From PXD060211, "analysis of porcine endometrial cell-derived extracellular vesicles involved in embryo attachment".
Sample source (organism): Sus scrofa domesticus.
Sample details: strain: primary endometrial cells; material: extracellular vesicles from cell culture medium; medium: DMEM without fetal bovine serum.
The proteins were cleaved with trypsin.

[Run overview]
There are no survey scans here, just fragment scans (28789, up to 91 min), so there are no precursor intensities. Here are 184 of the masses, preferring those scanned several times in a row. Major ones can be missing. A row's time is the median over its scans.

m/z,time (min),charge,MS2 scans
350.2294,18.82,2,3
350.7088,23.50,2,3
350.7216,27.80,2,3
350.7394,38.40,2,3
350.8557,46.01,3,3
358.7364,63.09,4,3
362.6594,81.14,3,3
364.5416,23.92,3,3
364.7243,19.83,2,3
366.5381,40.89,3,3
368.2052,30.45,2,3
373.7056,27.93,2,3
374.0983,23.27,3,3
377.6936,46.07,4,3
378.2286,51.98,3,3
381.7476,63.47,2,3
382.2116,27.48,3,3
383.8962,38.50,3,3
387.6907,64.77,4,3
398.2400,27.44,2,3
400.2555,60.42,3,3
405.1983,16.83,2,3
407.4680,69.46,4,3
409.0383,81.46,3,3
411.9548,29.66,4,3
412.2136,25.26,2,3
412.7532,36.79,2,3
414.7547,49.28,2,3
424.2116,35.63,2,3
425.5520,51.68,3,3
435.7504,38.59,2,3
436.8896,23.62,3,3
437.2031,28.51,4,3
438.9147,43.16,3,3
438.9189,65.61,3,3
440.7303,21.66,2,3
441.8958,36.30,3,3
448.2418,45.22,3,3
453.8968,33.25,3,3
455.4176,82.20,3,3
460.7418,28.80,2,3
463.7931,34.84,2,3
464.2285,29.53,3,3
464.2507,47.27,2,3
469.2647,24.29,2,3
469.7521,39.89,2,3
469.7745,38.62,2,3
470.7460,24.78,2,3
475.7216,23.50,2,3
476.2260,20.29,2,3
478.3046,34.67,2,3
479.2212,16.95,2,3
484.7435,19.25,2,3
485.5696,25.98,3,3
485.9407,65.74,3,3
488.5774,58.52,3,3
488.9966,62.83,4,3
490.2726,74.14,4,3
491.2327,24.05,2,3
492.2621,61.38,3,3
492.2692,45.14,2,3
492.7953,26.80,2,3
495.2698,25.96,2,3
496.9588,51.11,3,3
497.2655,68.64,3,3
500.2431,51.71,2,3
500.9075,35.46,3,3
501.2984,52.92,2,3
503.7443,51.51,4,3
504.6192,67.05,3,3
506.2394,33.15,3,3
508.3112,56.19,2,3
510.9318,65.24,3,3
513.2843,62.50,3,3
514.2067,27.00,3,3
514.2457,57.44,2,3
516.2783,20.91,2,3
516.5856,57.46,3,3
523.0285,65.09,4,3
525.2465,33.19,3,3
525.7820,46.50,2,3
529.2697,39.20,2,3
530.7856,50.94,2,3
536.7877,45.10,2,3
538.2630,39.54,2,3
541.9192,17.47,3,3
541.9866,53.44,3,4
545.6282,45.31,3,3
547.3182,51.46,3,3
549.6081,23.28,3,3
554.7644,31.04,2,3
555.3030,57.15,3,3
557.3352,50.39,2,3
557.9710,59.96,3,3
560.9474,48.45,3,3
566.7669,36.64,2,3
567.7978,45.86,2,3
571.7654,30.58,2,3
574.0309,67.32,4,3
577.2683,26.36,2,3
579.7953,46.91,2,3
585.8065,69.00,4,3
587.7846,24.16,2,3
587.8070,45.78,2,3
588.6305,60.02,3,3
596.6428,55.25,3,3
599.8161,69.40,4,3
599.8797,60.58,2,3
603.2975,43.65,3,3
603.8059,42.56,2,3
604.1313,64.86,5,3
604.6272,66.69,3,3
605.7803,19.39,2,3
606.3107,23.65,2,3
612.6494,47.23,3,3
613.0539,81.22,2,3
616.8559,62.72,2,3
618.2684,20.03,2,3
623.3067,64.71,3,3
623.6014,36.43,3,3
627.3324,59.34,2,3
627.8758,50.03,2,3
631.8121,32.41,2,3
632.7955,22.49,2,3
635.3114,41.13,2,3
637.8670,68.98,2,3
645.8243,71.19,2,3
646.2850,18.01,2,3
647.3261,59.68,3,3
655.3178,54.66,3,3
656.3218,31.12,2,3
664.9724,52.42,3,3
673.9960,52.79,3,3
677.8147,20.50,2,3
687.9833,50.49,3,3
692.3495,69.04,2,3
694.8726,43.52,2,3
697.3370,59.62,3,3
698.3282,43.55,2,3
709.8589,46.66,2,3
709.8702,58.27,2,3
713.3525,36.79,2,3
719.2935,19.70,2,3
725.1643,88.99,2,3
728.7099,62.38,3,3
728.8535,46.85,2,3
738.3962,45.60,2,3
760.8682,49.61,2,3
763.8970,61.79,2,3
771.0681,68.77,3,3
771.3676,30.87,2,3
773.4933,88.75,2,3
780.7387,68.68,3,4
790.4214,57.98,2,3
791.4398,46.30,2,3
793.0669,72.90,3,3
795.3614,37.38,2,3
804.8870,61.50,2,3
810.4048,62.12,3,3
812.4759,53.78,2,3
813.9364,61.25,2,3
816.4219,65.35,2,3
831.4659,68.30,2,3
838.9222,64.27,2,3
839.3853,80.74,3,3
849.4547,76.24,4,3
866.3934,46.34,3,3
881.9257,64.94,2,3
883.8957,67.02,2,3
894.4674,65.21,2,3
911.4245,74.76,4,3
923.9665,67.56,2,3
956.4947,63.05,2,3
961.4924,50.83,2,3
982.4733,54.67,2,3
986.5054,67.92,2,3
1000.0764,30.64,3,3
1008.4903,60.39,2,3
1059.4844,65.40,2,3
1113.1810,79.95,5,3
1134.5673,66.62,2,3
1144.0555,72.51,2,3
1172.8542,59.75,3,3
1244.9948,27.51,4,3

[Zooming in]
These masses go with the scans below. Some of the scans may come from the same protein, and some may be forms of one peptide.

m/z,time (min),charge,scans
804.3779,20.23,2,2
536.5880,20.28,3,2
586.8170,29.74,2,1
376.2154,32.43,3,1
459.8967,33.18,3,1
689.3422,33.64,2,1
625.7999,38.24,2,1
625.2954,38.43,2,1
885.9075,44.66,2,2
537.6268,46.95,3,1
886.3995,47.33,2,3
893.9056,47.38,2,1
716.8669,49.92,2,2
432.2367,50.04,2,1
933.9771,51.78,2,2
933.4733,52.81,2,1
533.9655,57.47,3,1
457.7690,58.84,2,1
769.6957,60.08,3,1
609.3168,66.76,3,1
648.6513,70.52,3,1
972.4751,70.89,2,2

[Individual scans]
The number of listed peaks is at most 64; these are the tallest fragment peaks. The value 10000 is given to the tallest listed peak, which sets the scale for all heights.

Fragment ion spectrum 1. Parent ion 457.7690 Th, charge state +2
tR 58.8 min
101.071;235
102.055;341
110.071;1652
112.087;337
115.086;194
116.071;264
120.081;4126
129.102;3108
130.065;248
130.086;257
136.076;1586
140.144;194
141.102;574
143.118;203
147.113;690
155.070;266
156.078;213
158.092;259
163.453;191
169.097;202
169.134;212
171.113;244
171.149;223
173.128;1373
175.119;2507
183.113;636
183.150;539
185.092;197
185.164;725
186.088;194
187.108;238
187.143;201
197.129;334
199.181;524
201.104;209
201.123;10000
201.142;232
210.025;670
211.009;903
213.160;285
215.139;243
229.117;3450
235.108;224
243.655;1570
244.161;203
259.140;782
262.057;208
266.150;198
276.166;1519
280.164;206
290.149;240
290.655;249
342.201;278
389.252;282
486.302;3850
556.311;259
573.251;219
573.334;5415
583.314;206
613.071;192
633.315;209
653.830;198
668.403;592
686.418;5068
Explained peaks: 112.09 immonium R-NH3, 158.09 y1-NH3+, 175.12 y1+, 185.09 int SP, 187.14 int IT-CO, 197.13 int IT-H2O, 201.12 a2+, 215.14 int IT, 229.12 b2+, 243.66 y4++, 259.14 y2-NH3+, 276.17 y2+, 342.20 b3+, 389.25 y3+, 486.30 y4+, 556.31 y5-NH3+, 573.33 y5+, 668.40 y6-H2O+, 686.42 y6+
Likeliest peptide: DLLSPITR [high]
From: a variant or close relative of IgG heavy chain (IGHG, L8B0R9)

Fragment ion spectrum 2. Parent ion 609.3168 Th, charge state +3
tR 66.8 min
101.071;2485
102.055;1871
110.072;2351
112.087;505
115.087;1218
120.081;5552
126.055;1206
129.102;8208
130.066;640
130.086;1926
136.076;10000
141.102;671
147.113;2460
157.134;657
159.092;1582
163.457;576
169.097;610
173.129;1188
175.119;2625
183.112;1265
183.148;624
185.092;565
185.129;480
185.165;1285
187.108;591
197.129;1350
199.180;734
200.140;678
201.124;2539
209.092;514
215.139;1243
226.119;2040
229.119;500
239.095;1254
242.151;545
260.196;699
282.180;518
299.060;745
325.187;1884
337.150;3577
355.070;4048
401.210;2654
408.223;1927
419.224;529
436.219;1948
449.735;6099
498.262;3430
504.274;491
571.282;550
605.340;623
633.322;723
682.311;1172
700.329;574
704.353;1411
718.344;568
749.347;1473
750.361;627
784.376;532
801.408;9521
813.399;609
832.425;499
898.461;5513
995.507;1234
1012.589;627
Explained peaks: 101.07 immonium Q, 102.06 a1+, 112.09 immonium R-NH3, 136.08 immonium Y, 141.10 int PA-CO, 169.10 int PA, 173.13 int LS-CO, 175.12 y1+, 183.11 int LS-H2O, 197.13 int TL-H2O, 201.12 int LS, 209.09 b2-H2O+, 215.14 int TL, 226.12 int PQ, 325.19 int PQV, 337.15 b3-H2O+, 401.21 y7++, 436.22 b4-H2O+, 449.74 y8++, 498.26 y9++, 504.27 y4+, 633.32 y5+, 700.33 b6-H2O+, 704.35 y6+, 718.34 b6+, 784.38 y7-NH3+, 801.41 y7+, 813.40 b7-H2O+, 898.46 y8+, 995.51 y9+
Likeliest peptide: EPQVYTLPPPAEELSR [high]
From: a variant or close relative of IgG heavy chain (IGHG, L8B0R9)

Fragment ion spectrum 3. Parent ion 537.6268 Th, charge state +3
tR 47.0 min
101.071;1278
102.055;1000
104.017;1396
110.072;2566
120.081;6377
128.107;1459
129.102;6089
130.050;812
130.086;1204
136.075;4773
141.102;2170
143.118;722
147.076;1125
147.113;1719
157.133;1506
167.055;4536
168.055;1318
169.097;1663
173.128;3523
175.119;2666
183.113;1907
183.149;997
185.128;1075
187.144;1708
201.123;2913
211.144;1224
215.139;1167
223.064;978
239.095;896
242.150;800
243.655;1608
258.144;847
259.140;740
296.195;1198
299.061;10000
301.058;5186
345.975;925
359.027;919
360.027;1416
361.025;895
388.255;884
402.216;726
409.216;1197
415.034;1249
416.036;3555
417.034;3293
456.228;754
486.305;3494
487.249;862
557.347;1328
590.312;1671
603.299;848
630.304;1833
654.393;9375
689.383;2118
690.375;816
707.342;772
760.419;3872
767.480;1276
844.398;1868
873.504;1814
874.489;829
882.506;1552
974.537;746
Explained peaks: 175.12 y1+, 243.66 y4++, 259.14 y2-NH3+, 402.22 b3+, 486.31 y4+, 557.35 y5+, 603.30 b11-NH3++, 630.30 b5+, 654.39 y6+, 767.48 y7+, 844.40 b7+, 882.51 y8+
Likeliest peptide: C[+71.0371]KVNNVDLPAPITR [fairly high]
From: a variant or close relative of IgG heavy chain (IGHG, L8B0R9)

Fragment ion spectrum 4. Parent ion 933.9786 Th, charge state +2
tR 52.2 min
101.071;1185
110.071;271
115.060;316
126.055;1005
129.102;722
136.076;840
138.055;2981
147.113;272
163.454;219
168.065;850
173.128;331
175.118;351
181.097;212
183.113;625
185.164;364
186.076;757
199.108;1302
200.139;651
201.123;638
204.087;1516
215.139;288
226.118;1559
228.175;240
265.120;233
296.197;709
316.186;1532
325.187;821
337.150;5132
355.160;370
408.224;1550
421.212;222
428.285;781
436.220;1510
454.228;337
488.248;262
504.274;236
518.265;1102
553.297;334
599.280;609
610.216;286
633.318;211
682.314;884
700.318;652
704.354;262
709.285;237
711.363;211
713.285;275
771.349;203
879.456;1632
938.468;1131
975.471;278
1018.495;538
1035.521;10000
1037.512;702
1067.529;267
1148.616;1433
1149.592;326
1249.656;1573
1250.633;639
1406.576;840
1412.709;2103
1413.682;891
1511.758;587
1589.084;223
Explained peaks: 101.07 immonium Q, 110.07 immonium H, 136.08 immonium Y, 173.13 int LS-CO, 175.12 y1+, 183.11 int LS-H2O, 199.11 a2+, 201.12 int LS, 215.14 int TL, 226.12 int PQ, 265.12 int YT, 325.19 int PQV, 337.15 b3-H2O+, 355.16 b3+, 436.22 b4-H2O+, 454.23 b4+, 488.25 int PQVY, 504.27 y4+, 518.27 y9++, 599.28 b5-H2O+, 633.32 y5+, 700.32 b6-H2O+, 704.35 y6+, 938.47 y8+, 1018.50 y9-NH3+, 1035.52 y9+, 1148.62 y10+, 1249.66 y11+, 1412.71 y12+, 1511.76 y13+
Likeliest peptide: EPQVYTLPPHAEELSR isolated at M+1 [high]
From: a variant or close relative of IgG heavy chain (IGHG, L8B0R9)

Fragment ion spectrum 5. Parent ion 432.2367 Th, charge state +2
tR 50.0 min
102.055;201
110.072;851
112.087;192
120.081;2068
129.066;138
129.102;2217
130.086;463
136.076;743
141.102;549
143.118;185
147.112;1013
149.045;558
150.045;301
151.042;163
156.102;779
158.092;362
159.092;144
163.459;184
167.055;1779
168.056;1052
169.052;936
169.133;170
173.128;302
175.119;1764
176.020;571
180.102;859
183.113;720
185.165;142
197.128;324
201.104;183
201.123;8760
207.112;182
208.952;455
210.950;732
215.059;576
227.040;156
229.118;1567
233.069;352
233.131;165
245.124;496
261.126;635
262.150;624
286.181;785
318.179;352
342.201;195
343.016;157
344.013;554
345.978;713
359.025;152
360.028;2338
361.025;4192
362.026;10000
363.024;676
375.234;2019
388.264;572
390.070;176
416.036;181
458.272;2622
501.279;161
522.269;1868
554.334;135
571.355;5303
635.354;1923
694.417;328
Explained peaks: 112.09 immonium R-NH3, 158.09 y1-NH3+, 175.12 y1+, 201.12 a2+, 229.12 b2+, 245.12 y2-NH3+, 262.15 y2+, 286.18 y5-CH4SO++, 318.18 y5++, 342.20 b3+, 375.23 y3+, 458.27 y4-CH4SO+, 522.27 y4+, 571.36 y5-CH4SO+, 635.35 y5+
Likeliest peptide: DILM[Oxidation]ISR [high]
From: a variant or close relative of IgG heavy chain (IGHG, L8B0R9)

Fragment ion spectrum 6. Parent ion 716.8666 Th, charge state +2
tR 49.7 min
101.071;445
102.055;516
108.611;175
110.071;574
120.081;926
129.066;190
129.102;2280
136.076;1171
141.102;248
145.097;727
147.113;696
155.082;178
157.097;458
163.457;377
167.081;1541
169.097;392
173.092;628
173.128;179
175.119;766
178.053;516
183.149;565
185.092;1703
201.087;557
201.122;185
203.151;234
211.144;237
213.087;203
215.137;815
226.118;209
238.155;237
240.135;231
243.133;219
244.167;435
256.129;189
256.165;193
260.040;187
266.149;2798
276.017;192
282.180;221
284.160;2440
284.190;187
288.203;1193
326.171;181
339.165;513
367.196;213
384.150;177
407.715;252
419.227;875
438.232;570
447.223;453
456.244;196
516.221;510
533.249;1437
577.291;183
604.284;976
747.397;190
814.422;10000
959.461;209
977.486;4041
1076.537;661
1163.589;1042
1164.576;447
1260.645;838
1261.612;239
Explained peaks: 136.08 immonium Y, 141.10 int AP-CO, 145.10 a2+, 155.08 b2-H2O+, 157.10 int PS-CO, 167.08 int PS-H2O, 169.10 int AP, 173.09 b2+, 175.12 y1+, 183.15 int PL-CO, 185.09 int PS, 211.14 int PL, 256.13 int APS, 266.15 int PSV-H2O, 282.18 int PLA, 284.16 int PSV, 339.17 b4-H2O+, 407.72 y7++, 438.23 b5-H2O+, 447.22 int PSVY, 456.24 b5+, 516.22 y4-NH3+, 533.25 y4+, 604.28 y5+, 814.42 y7+, 977.49 y8+, 1163.59 y10+, 1260.65 y11+
Likeliest peptide: TAPSVYPLAPC[+71.0371]SR [fairly high]
From: a variant or close relative of IgG heavy chain (IGHG, L8B0R9)

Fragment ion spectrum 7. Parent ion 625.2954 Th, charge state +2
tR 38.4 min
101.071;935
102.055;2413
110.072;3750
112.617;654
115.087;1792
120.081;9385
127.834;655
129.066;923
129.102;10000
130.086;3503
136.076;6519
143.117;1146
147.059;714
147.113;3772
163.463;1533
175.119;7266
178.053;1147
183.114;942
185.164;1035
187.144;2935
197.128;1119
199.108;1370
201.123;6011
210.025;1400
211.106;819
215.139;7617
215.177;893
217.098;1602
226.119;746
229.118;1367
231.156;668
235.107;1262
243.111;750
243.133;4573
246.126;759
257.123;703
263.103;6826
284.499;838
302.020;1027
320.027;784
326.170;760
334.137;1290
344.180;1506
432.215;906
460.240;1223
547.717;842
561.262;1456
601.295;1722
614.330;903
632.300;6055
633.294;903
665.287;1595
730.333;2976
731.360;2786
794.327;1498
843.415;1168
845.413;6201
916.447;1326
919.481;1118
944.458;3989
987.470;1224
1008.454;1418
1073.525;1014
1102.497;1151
Explained peaks: 101.07 immonium Q, 102.06 immonium E, 120.08 immonium F, 175.12 y1+, 235.11 a2+, 257.12 int AAN, 263.10 b2+, 334.14 b3+, 432.22 y3+, 561.26 y4+, 632.30 y5+, 731.36 y6+, 845.41 y7+, 916.45 y8+, 987.47 y9+, 1102.50 y10+
Likeliest peptide: FDAANVAEQER [high]
From: MHC class I antigen (PA14, O19240)

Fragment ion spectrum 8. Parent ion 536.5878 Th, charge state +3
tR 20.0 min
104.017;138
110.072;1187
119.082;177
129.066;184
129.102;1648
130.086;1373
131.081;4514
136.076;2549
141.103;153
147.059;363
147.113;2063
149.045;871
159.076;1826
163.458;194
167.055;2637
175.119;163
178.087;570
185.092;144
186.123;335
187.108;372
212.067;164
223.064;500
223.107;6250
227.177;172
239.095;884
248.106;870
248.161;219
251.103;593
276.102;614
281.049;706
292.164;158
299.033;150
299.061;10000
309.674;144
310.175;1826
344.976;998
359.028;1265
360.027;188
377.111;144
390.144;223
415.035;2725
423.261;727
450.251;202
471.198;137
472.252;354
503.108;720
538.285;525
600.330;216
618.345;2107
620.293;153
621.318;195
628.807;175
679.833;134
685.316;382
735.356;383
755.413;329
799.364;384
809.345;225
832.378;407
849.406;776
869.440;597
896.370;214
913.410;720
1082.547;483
Explained peaks: 110.07 immonium H, 129.10 y1-H2O+, 130.09 y1-NH3+, 136.08 immonium Y, 147.11 y1+, 223.11 a2+, 248.16 y2+, 251.10 b2+, 309.67 y6++, 390.14 int TC[+71.0371]N, 450.25 y4+, 600.33 y6-H2O+, 618.35 y6+, 620.29 y11-NH3++, 628.81 y11++, 755.41 y7+, 869.44 y8+, 1082.55 y10+
Likeliest peptide: SYTC[+71.0371]NVNHPATTTK [fairly high]
From: a variant or close relative of IgG heavy chain (IGHG, L8B0R9)

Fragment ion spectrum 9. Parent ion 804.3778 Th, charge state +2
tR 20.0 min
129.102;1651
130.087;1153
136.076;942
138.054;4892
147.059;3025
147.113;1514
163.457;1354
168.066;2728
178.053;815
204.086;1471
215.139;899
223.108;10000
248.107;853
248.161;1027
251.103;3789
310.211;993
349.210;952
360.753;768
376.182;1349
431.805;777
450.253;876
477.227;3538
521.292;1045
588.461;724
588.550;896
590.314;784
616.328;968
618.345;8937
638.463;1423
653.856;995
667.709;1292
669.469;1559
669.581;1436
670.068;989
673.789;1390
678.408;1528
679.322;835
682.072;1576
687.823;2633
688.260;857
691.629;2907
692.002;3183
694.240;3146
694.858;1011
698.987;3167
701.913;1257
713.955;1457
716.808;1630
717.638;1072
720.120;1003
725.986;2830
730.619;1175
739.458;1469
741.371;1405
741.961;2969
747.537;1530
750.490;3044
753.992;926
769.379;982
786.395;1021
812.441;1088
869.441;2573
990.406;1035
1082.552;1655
The same neutral mass as scan 8, at another charge and at about the same time. Shared peaks include that scan's b2+, y1+, y2+, y4+, y6+, y8+ and y10+.
Explained peaks: 129.10 y1-H2O+, 130.09 y1-NH3+, 136.08 immonium Y, 147.11 y1+, 223.11 a2+, 248.16 y2+, 251.10 b2+, 349.21 y3+, 450.25 y4+, 521.29 y5+, 618.35 y6+, 679.32 y12++, 869.44 y8+, 990.41 b8+, 1082.55 y10+
Likeliest peptide: SYTC[+71.0371]NVNHPATTTK [fairly high]
From: a variant or close relative of IgG heavy chain (IGHG, L8B0R9)

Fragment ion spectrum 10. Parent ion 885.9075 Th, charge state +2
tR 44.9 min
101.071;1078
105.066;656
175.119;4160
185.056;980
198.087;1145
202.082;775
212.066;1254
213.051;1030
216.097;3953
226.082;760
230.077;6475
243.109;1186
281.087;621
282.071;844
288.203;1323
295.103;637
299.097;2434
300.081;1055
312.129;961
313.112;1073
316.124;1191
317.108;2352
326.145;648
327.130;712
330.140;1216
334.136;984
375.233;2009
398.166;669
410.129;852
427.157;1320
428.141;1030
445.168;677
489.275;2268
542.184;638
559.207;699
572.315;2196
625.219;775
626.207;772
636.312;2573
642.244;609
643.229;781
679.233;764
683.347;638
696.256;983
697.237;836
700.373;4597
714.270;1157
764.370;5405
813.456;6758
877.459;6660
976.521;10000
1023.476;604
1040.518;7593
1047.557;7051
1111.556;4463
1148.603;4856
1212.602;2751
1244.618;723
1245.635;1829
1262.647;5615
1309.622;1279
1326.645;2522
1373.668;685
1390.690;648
Explained peaks: 101.07 immonium Q, 175.12 y1+, 198.09 int SQ-H2O, 202.08 a2+, 212.07 b2-H2O+, 213.05 b2-NH3+, 216.10 int SQ, 230.08 b2+, 243.11 int QN, 288.20 y2+, 299.10 b3-H2O+, 300.08 b3-NH3+, 312.13 int NSQ-H2O, 317.11 b3+, 330.14 int NSQ, 375.23 y3+, 427.16 b4-H2O+, 428.14 b4-NH3+, 445.17 b4+, 489.28 y4+, 542.18 b5-NH3+, 559.21 b5+, 572.32 y5-CH4SO+, 636.31 y5+, 642.24 b6-H2O+, 643.23 b6-NH3+, 700.37 y6-CH4SO+, 714.27 b7-NH3+, 764.37 y6+, 813.46 y7-CH4SO+, 877.46 y7+, 976.52 y8-CH4SO+, 1040.52 y8+, 1047.56 y9-CH4SO+, 1111.56 y9+, 1148.60 y10-CH4SO+, 1212.60 y10+, 1262.65 y11-CH4SO+, 1309.62 y11-NH3+, 1326.65 y11+
Likeliest peptide: DNSQNTAYLQM[Oxidation]NSLR [high]
From: a variant or close relative of IgG heavy chain (IGHG, L8B0R9)

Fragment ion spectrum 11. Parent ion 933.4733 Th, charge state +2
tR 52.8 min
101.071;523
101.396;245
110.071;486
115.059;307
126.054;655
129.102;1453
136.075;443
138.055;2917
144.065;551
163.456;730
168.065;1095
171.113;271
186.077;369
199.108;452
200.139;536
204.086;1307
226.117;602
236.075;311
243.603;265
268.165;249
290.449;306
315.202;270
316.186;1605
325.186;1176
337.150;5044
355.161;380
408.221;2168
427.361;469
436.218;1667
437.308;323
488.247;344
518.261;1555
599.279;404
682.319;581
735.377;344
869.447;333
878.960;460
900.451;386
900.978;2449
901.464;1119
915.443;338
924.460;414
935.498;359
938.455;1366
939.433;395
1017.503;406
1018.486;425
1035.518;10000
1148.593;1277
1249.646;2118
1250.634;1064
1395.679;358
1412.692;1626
Explained peaks: 101.07 immonium Q, 110.07 immonium H, 136.08 immonium Y, 199.11 a2+, 226.12 int PQ, 325.19 int PQV, 337.15 b3-H2O+, 355.16 b3+, 436.22 b4-H2O+, 488.25 int PQVY, 518.26 y9++, 599.28 b5-H2O+, 924.46 parent-H2O++, 938.46 y8+, 1017.50 y9-H2O+, 1018.49 y9-NH3+, 1035.52 y9+, 1148.59 y10+, 1249.65 y11+, 1395.68 y12-NH3+, 1412.69 y12+
Likeliest peptide: EPQVYTLPPHAEELSR [fairly high]
From: a variant or close relative of IgG heavy chain (IGHG, L8B0R9)

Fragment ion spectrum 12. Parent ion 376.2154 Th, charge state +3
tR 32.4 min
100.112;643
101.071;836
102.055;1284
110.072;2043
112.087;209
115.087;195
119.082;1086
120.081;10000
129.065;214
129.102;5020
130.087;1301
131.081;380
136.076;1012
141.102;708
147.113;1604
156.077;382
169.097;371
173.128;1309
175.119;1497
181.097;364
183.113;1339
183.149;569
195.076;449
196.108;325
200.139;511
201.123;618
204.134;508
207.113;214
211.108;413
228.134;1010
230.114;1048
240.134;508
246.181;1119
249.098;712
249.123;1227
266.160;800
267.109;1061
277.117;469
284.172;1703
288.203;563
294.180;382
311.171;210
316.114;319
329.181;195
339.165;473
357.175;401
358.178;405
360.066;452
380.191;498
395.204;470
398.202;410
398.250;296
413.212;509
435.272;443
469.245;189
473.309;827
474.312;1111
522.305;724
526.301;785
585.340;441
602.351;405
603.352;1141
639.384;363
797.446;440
Explained peaks: 101.07 immonium Q, 102.06 immonium E, 110.07 immonium H, 129.10 y1-H2O+, 130.09 y1-NH3+, 147.11 y1+, 207.11 y3++, 230.11 b2+, 266.16 y2-H2O+, 284.17 y2+, 311.17 b3-H2O+, 329.18 b3+, 395.20 y3-H2O+, 398.20 b4-H2O+, 413.21 y3+, 469.25 b5-H2O+, 526.30 y4+, 639.38 y5+, 797.45 y7+
Likeliest peptide: TQVSAIIEHK isolated at M+1 [high]
From: Tripartite motif containing 16 (TRIM16, A0A8D2C4I8)

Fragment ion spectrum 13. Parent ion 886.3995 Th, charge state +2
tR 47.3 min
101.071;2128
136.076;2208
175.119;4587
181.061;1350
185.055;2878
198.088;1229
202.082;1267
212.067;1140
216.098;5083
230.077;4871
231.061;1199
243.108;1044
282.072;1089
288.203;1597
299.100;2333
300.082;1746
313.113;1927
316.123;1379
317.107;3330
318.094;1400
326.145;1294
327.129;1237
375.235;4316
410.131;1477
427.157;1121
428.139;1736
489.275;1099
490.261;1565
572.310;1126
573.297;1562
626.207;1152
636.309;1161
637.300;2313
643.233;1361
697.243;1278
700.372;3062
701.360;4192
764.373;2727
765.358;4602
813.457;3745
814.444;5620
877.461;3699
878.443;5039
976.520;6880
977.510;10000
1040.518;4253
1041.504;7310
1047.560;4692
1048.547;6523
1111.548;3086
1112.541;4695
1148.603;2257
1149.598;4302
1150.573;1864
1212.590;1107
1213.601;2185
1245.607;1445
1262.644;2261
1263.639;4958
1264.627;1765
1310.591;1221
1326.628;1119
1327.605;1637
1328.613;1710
Relative to scan 10, this peptide measures about 0.98 Da heavier. Shared peaks include scan 10's b2+, b3+, y1+, y2+ and y3+. Moved by the same mass: scan 10's y4+ to 490.26, y5+ to 637.30, y6+ to 765.36, y7+ to 878.44, y8+ to 1041.50.
Explained peaks: 101.07 immonium Q, 136.08 immonium Y, 175.12 y1+, 202.08 a2+, 212.07 b2-H2O+, 230.08 b2+, 288.20 y2+, 299.10 b3-H2O+, 300.08 b3-NH3+, 317.11 b3+, 375.24 y3+, 427.16 b4-H2O+, 428.14 b4-NH3+, 490.26 y4+, 573.30 y5-CH4SO+, 637.30 y5+, 643.23 b6-NH3+, 701.36 y6-CH4SO+, 765.36 y6+, 814.44 y7-CH4SO+, 878.44 y7+, 977.51 y8-CH4SO+, 1041.50 y8+, 1048.55 y9-CH4SO+, 1112.54 y9+, 1149.60 y10-CH4SO+, 1213.60 y10+, 1263.64 y11-CH4SO+, 1310.59 y11-NH3+
Likeliest peptide: DNSQNTAYLQM[Oxidation]N[Deamidated]SLR [medium]; or DNSENTAYLQM[Oxidation]NSLR [very low]
From: a variant or close relative of IgG heavy chain (IGHG, L8B0R9), if the peptide is right

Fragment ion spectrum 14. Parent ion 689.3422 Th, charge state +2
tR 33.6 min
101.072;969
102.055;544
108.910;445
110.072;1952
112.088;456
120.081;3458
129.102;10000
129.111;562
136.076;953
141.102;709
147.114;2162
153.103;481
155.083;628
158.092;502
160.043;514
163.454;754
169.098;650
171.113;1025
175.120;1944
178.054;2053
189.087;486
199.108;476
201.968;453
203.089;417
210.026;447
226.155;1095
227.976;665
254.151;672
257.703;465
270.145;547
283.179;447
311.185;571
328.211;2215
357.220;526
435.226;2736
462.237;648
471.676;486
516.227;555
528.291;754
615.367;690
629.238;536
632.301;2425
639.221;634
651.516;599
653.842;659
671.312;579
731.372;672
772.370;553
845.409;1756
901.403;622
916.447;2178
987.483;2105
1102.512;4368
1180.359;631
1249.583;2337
Against scan 7, this peptide measures about 128.09 Da heavier. Recurring here: that scan's y1+, y5+, y6+, y7+, y8+, y9+ and y10+. Moved by the same mass: that scan's b3+ to 462.24 (b4+ here).
Explained peaks: 101.07 immonium Q, 102.06 immonium E, 112.09 immonium R-NH3, 120.08 immonium F, 158.09 y1-NH3+, 175.12 y1+, 462.24 b4+, 632.30 y5+, 731.37 y6+, 845.41 y7+, 916.45 y8+, 987.48 y9+, 1102.51 y10+, 1249.58 y11+
Likeliest peptide: KFDAANVAEQER [high]
From: MHC class I antigen (PA14, O19240)

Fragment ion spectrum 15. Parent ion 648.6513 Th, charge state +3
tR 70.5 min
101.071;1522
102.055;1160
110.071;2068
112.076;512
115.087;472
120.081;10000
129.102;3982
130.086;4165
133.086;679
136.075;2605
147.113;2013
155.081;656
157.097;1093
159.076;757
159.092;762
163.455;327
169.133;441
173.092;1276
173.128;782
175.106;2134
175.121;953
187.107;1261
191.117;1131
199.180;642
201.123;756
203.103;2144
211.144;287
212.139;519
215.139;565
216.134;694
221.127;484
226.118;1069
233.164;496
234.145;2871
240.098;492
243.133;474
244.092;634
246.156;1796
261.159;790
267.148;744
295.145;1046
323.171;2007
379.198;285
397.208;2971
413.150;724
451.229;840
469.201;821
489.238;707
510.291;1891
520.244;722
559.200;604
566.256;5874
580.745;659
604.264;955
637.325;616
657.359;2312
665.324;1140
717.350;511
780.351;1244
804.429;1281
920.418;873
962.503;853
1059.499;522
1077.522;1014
Explained peaks: 101.07 immonium Q, 120.08 immonium F, 129.10 y1-H2O+, 130.09 y1-NH3+, 136.08 immonium Y, 147.11 y1+, 159.08 int GT, 175.11 a2+, 203.10 b2+, 216.13 y2-H2O+, 226.12 int PQ, 233.16 int FL-CO, 234.15 y2+, 244.09 int QD, 261.16 int FL, 267.15 int FF-CO, 295.15 int FF, 323.17 int PPQ, 379.20 b4-H2O+, 397.21 b4+, 451.23 int PPQQ, 469.20 int PQQD, 510.29 y4+, 566.26 int PPQQD, 657.36 y5+, 665.32 int PPQQDV, 804.43 y6+, 962.50 y8+, 1077.52 y9+
Likeliest peptide: TTPPQQDVDGTFFLYSK [high]
From: a variant or close relative of IgG heavy chain (IGHG, L8B0R9)

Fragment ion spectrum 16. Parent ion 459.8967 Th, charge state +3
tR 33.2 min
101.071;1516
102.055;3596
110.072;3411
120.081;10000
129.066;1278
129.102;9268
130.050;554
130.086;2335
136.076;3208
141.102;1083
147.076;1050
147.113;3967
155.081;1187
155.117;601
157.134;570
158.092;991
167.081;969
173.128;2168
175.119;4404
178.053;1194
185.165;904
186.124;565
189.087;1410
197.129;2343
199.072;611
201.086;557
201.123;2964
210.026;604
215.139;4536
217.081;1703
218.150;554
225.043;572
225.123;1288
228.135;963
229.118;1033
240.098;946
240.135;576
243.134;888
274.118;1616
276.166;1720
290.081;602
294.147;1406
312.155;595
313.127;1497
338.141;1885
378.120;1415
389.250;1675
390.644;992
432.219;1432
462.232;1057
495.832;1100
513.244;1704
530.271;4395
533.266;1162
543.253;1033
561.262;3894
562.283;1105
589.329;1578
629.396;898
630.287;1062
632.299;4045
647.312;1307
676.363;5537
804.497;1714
Same neutral mass as scan 14, at another charge and at about the same time. Recurring here: that scan's b4+, y1+ and y5+.
Explained peaks: 101.07 immonium Q, 102.06 immonium E, 120.08 immonium F, 158.09 y1-NH3+, 175.12 y1+, 276.17 b2+, 432.22 y3+, 462.23 b4+, 533.27 b5+, 543.25 y4-H2O+, 561.26 y4+, 630.29 b6-NH3+, 632.30 y5+, 647.31 b6+
Likeliest peptide: KFDAANVAEQER [high]
From: MHC class I antigen (PA14, O19240)

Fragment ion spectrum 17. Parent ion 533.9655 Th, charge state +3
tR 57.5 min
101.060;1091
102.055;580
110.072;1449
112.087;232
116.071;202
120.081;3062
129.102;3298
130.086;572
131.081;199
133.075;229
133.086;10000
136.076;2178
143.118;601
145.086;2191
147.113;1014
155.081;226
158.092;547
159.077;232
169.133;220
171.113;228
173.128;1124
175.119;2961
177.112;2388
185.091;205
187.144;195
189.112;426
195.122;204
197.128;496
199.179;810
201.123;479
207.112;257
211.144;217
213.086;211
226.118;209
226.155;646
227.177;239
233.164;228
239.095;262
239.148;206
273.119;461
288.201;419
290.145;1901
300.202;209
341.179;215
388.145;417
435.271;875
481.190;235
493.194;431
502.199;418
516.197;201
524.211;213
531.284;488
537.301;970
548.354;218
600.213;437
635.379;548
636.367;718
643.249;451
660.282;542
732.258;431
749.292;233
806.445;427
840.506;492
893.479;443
Explained peaks: 112.09 immonium R-NH3, 120.08 immonium F, 158.09 y1-NH3+, 175.12 y1+, 226.16 b2+, 288.20 y2+, 341.18 b3+, 435.27 y3+, 537.30 b5+, 548.35 y4+, 635.38 y5+, 636.37 b6+, 806.45 y7+, 893.48 y8+
Likeliest peptide: KPDPVVASGNSLFLR [high]
From: Metalloendopeptidase (TLL2, A0A4X1UGP7)

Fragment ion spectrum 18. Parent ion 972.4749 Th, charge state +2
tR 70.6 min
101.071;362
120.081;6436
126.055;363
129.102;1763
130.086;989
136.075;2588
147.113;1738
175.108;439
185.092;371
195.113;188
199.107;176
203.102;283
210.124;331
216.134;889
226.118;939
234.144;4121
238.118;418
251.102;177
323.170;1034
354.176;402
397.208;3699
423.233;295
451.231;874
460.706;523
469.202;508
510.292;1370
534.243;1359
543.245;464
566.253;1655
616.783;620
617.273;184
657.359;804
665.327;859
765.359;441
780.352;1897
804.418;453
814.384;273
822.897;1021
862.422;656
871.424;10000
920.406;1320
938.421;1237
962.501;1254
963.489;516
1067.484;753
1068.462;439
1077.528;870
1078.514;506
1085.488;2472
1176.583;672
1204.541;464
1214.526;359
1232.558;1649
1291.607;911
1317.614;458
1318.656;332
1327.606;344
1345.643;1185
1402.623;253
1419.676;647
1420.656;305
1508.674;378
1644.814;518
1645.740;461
Same neutral mass as scan 15, in a different charge state and at about the same time. The peaks in common include scan 15's b2+, b4+, y1+, y2+, y4+, y5+, y8+ and y9+.
Explained peaks: 101.07 immonium Q, 120.08 immonium F, 129.10 y1-H2O+, 130.09 y1-NH3+, 136.08 immonium Y, 147.11 y1+, 175.11 a2+, 185.09 b2-H2O+, 195.11 int PP, 199.11 int TP, 203.10 b2+, 216.13 y2-H2O+, 226.12 int PQ, 234.14 y2+, 251.10 int YS, 323.17 int PPQ, 354.18 int PQQ, 397.21 b4+, 451.23 int PPQQ, 469.20 int PQQD, 510.29 y4+, 566.25 int PPQQD, 657.36 y5+, 665.33 int PPQQDV, 765.36 y13-H2O++, 814.38 y14-NH3++, 822.90 y14++, 862.42 y15-H2O++, 871.42 y15++, 962.50 y8+, 1077.53 y9+, 1176.58 y10+, 1291.61 y11+, 1419.68 y12+
Likeliest peptide: TTPPQQDVDGTFFLYSK [high]
From: a variant or close relative of IgG heavy chain (IGHG, L8B0R9)

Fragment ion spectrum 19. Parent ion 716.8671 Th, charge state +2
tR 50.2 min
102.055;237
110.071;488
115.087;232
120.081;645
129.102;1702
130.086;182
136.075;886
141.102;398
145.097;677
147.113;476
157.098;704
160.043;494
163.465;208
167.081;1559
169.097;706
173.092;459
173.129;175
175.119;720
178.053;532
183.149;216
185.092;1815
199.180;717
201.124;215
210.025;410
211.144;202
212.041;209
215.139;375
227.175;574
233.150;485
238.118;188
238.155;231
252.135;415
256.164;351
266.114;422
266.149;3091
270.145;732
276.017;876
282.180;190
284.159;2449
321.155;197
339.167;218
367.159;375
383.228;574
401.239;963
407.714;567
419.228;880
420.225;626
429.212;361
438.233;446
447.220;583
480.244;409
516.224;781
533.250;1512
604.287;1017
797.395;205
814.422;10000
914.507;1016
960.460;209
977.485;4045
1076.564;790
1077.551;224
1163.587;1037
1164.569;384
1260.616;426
Same precursor as scan 6. Recurring here: that scan's b2+, y1+, y4+, y5+, y7+, y7++, y8+ and y10+.
Explained peaks: 136.08 immonium Y, 141.10 int AP-CO, 145.10 a2+, 157.10 int PS-CO, 167.08 int PS-H2O, 169.10 int AP, 173.09 b2+, 175.12 y1+, 183.15 int PL-CO, 185.09 int PS, 211.14 int PL, 252.14 b3-H2O+, 266.15 int PSV-H2O, 270.15 b3+, 282.18 int PLA, 284.16 int PSV, 339.17 b4-H2O+, 407.71 y7++, 438.23 b5-H2O+, 447.22 int PSVY, 480.24 y8-H2O++, 516.22 y4-NH3+, 533.25 y4+, 604.29 y5+, 797.40 y7-NH3+, 814.42 y7+, 960.46 y8-NH3+, 977.49 y8+, 1076.56 y9+, 1163.59 y10+
Likeliest peptide: TAPSVYPLAPC[+71.0371]SR [fairly high]
From: a variant or close relative of IgG heavy chain (IGHG, L8B0R9)

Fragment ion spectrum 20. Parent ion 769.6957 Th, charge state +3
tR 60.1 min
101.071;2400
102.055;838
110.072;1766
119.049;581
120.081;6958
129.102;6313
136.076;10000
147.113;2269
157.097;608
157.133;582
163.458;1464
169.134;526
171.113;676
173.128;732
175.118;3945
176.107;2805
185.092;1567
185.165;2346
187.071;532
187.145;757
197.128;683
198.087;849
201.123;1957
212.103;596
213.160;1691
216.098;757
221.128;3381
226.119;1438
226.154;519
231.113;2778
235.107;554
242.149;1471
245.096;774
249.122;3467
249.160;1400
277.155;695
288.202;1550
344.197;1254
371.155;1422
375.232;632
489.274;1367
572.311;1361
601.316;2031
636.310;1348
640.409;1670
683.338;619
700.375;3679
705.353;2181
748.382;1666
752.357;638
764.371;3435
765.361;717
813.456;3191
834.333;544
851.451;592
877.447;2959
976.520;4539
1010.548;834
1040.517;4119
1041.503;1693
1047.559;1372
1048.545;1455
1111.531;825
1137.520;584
Explained peaks: 101.07 immonium Q, 120.08 immonium F, 136.08 immonium Y, 175.12 y1+, 221.13 a2+, 231.11 b2-H2O+, 249.12 b2+, 288.20 y2+, 344.20 b3-H2O+, 375.23 y3+, 489.27 y4+, 572.31 y5-CH4SO+, 636.31 y5+, 700.38 y6-CH4SO+, 764.37 y6+, 813.46 y7-CH4SO+, 877.45 y7+, 976.52 y8-CH4SO+, 1040.52 y8+, 1047.56 y9-CH4SO+, 1111.53 y9+
Likeliest peptide: FTISSDNSQNTAYLQM[Oxidation]NSLR isolated at M+1 [medium]; or FTISSDNSQN[Deamidated]TAYLQM[Oxidation]NSLR [very low]; or FTISSDN[Deamidated]SQNTAYLQM[Oxidation]NSLR [very low]
Either deamidation, or the instrument picked a heavier isotope.
From: a variant or close relative of IgG heavy chain (IGHG, L8B0R9)

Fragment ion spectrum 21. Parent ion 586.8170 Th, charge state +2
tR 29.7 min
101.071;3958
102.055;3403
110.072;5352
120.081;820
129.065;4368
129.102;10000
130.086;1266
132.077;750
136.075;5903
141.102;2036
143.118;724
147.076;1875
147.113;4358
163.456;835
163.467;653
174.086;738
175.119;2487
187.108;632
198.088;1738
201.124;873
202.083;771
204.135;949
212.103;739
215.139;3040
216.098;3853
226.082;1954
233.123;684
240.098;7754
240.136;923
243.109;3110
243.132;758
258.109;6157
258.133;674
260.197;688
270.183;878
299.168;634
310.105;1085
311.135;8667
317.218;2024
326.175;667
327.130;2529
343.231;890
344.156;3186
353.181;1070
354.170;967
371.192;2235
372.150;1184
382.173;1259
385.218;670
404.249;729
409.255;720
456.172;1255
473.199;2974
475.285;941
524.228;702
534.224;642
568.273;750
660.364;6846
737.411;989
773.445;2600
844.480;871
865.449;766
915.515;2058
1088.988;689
Explained peaks: 101.07 immonium Q, 102.06 a1+, 129.10 y1-H2O+, 130.09 y1-NH3+, 147.11 y1+, 198.09 int ASG-H2O, 216.10 int ASG, 240.10 b2-H2O+, 258.11 b2+, 260.20 y2+, 299.17 int LGQ, 311.14 b3-H2O+, 317.22 y3+, 344.16 int GQAS, 382.17 b4-H2O+, 404.25 y4+, 475.29 y5+, 660.36 y7+, 773.45 y8+, 844.48 y9+, 915.52 y10+
Likeliest peptide: EQAALGQASGIK [high]
From: Tripartite motif containing 16 (TRIM16, A0A8D2C4I8)

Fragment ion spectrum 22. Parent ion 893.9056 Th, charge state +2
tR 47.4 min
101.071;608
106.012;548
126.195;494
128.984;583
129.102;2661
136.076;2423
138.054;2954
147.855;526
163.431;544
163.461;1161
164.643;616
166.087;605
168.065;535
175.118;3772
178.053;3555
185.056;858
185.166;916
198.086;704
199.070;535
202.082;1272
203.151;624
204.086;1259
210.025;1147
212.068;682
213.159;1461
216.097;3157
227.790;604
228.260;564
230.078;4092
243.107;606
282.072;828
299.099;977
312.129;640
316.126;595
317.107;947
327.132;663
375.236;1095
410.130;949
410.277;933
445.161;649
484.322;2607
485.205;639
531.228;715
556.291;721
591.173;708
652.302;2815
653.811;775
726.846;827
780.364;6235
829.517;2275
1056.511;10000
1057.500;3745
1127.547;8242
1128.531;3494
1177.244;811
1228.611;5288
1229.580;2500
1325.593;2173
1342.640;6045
Relative to scan 10, the neutral mass is about 16.00 Da heavier. The peaks in common include scan 10's b2+, b3+, b4+, y1+ and y3+. Moved by the same mass: that scan's y5+ to 652.30, y6+ to 780.36, y8+ to 1056.51, y9+ to 1127.55, y10+ to 1228.61.
Explained peaks: 101.07 immonium Q, 136.08 immonium Y, 175.12 y1+, 198.09 int SQ-H2O, 202.08 a2+, 212.07 b2-H2O+, 216.10 int SQ, 230.08 b2+, 243.11 int QN, 299.10 b3-H2O+, 317.11 b3+, 375.24 y3+, 445.16 b4+, 652.30 y5+, 726.85 y12-H2O++, 780.36 y6+, 1056.51 y8+, 1127.55 y9+, 1228.61 y10+, 1325.59 y11-NH3+, 1342.64 y11+
Likeliest peptide: DNSQNTAYLQM[Dioxidation]NSLR [fairly high]
From: a variant or close relative of IgG heavy chain (IGHG, L8B0R9)

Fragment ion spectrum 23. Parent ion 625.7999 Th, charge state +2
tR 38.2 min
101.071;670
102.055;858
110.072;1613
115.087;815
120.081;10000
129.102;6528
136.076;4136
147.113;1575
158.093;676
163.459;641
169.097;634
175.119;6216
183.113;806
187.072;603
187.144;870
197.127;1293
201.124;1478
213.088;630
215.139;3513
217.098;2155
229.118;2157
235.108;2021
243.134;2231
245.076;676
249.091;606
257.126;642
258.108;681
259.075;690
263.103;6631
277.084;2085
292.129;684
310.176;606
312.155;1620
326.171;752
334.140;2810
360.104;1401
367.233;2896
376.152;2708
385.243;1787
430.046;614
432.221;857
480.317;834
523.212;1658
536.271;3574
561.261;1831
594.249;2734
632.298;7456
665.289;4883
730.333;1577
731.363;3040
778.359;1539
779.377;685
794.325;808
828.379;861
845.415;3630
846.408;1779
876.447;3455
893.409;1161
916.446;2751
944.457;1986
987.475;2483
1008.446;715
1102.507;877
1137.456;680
Explained peaks: 101.07 immonium Q, 102.06 immonium E, 120.08 immonium F, 158.09 y1-NH3+, 175.12 y1+, 235.11 a2+, 257.13 int AAN, 258.11 int DAA, 263.10 b2+, 334.14 b3+, 432.22 y3+, 561.26 y4+, 632.30 y5+, 731.36 y6+, 828.38 y7-NH3+, 845.42 y7+, 916.45 y8+, 987.48 y9+, 1102.51 y10+
Likeliest peptide: FDAANVAEQER isolated at M+1 [high]
From: MHC class I antigen (PA14, O19240)

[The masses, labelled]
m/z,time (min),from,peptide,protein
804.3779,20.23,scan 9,SYTC[+71.0371]NVNHPATTTK,a variant or close relative of IGHG
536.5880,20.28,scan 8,SYTC[+71.0371]NVNHPATTTK,a variant or close relative of IGHG
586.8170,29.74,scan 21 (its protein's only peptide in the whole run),EQAALGQASGIK,TRIM16 (rests on one peptide)
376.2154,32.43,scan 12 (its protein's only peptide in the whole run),TQVSAIIEHK isolated at M+1,TRIM16 (rests on one peptide)
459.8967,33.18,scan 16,KFDAANVAEQER,PA14
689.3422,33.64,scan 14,KFDAANVAEQER,PA14
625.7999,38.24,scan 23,FDAANVAEQER isolated at M+1,PA14
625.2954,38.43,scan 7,FDAANVAEQER,PA14
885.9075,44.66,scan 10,DNSQNTAYLQM[Oxidation]NSLR,a variant or close relative of IGHG
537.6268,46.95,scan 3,C[+71.0371]KVNNVDLPAPITR,a variant or close relative of IGHG
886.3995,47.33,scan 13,DNSQNTAYLQM[Oxidation]N[Deamidated]SLR (uncertain),"a variant or close relative of IGHG, if the peptide is right"
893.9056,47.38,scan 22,DNSQNTAYLQM[Dioxidation]NSLR,a variant or close relative of IGHG
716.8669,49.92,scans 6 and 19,TAPSVYPLAPC[+71.0371]SR,a variant or close relative of IGHG
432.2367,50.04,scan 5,DILM[Oxidation]ISR,a variant or close relative of IGHG
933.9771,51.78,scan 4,EPQVYTLPPHAEELSR isolated at M+1,a variant or close relative of IGHG
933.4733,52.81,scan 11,EPQVYTLPPHAEELSR,a variant or close relative of IGHG
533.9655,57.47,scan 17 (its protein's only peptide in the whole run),KPDPVVASGNSLFLR,TLL2 (rests on one peptide)
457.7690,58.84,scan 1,DLLSPITR,a variant or close relative of IGHG
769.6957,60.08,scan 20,FTISSDNSQNTAYLQM[Oxidation]NSLR isolated at M+1 (uncertain),a variant or close relative of IGHG
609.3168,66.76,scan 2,EPQVYTLPPPAEELSR,a variant or close relative of IGHG
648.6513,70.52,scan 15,TTPPQQDVDGTFFLYSK,a variant or close relative of IGHG
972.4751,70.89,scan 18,TTPPQQDVDGTFFLYSK,a variant or close relative of IGHG

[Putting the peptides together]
- Scans 1, 2, 3, 4, 5, 6, 8, 9, 10, 11, 15, 18, 19, 20 and 22: 10 peptides of IgG heavy chain (IGHG, L8B0R9) or of its close relatives. Scan 13 may belong here too.
- Scans 7, 14, 16 and 23: 2 peptides of MHC class I antigen (PA14, O19240). These scans cover residues 170-181 of its 364 residues.
- Scans 12 and 21: 2 peptides of Tripartite motif containing 16 (TRIM16, A0A8D2C4I8). These scans cover residues 259-270 and 363-372 of its 582 residues.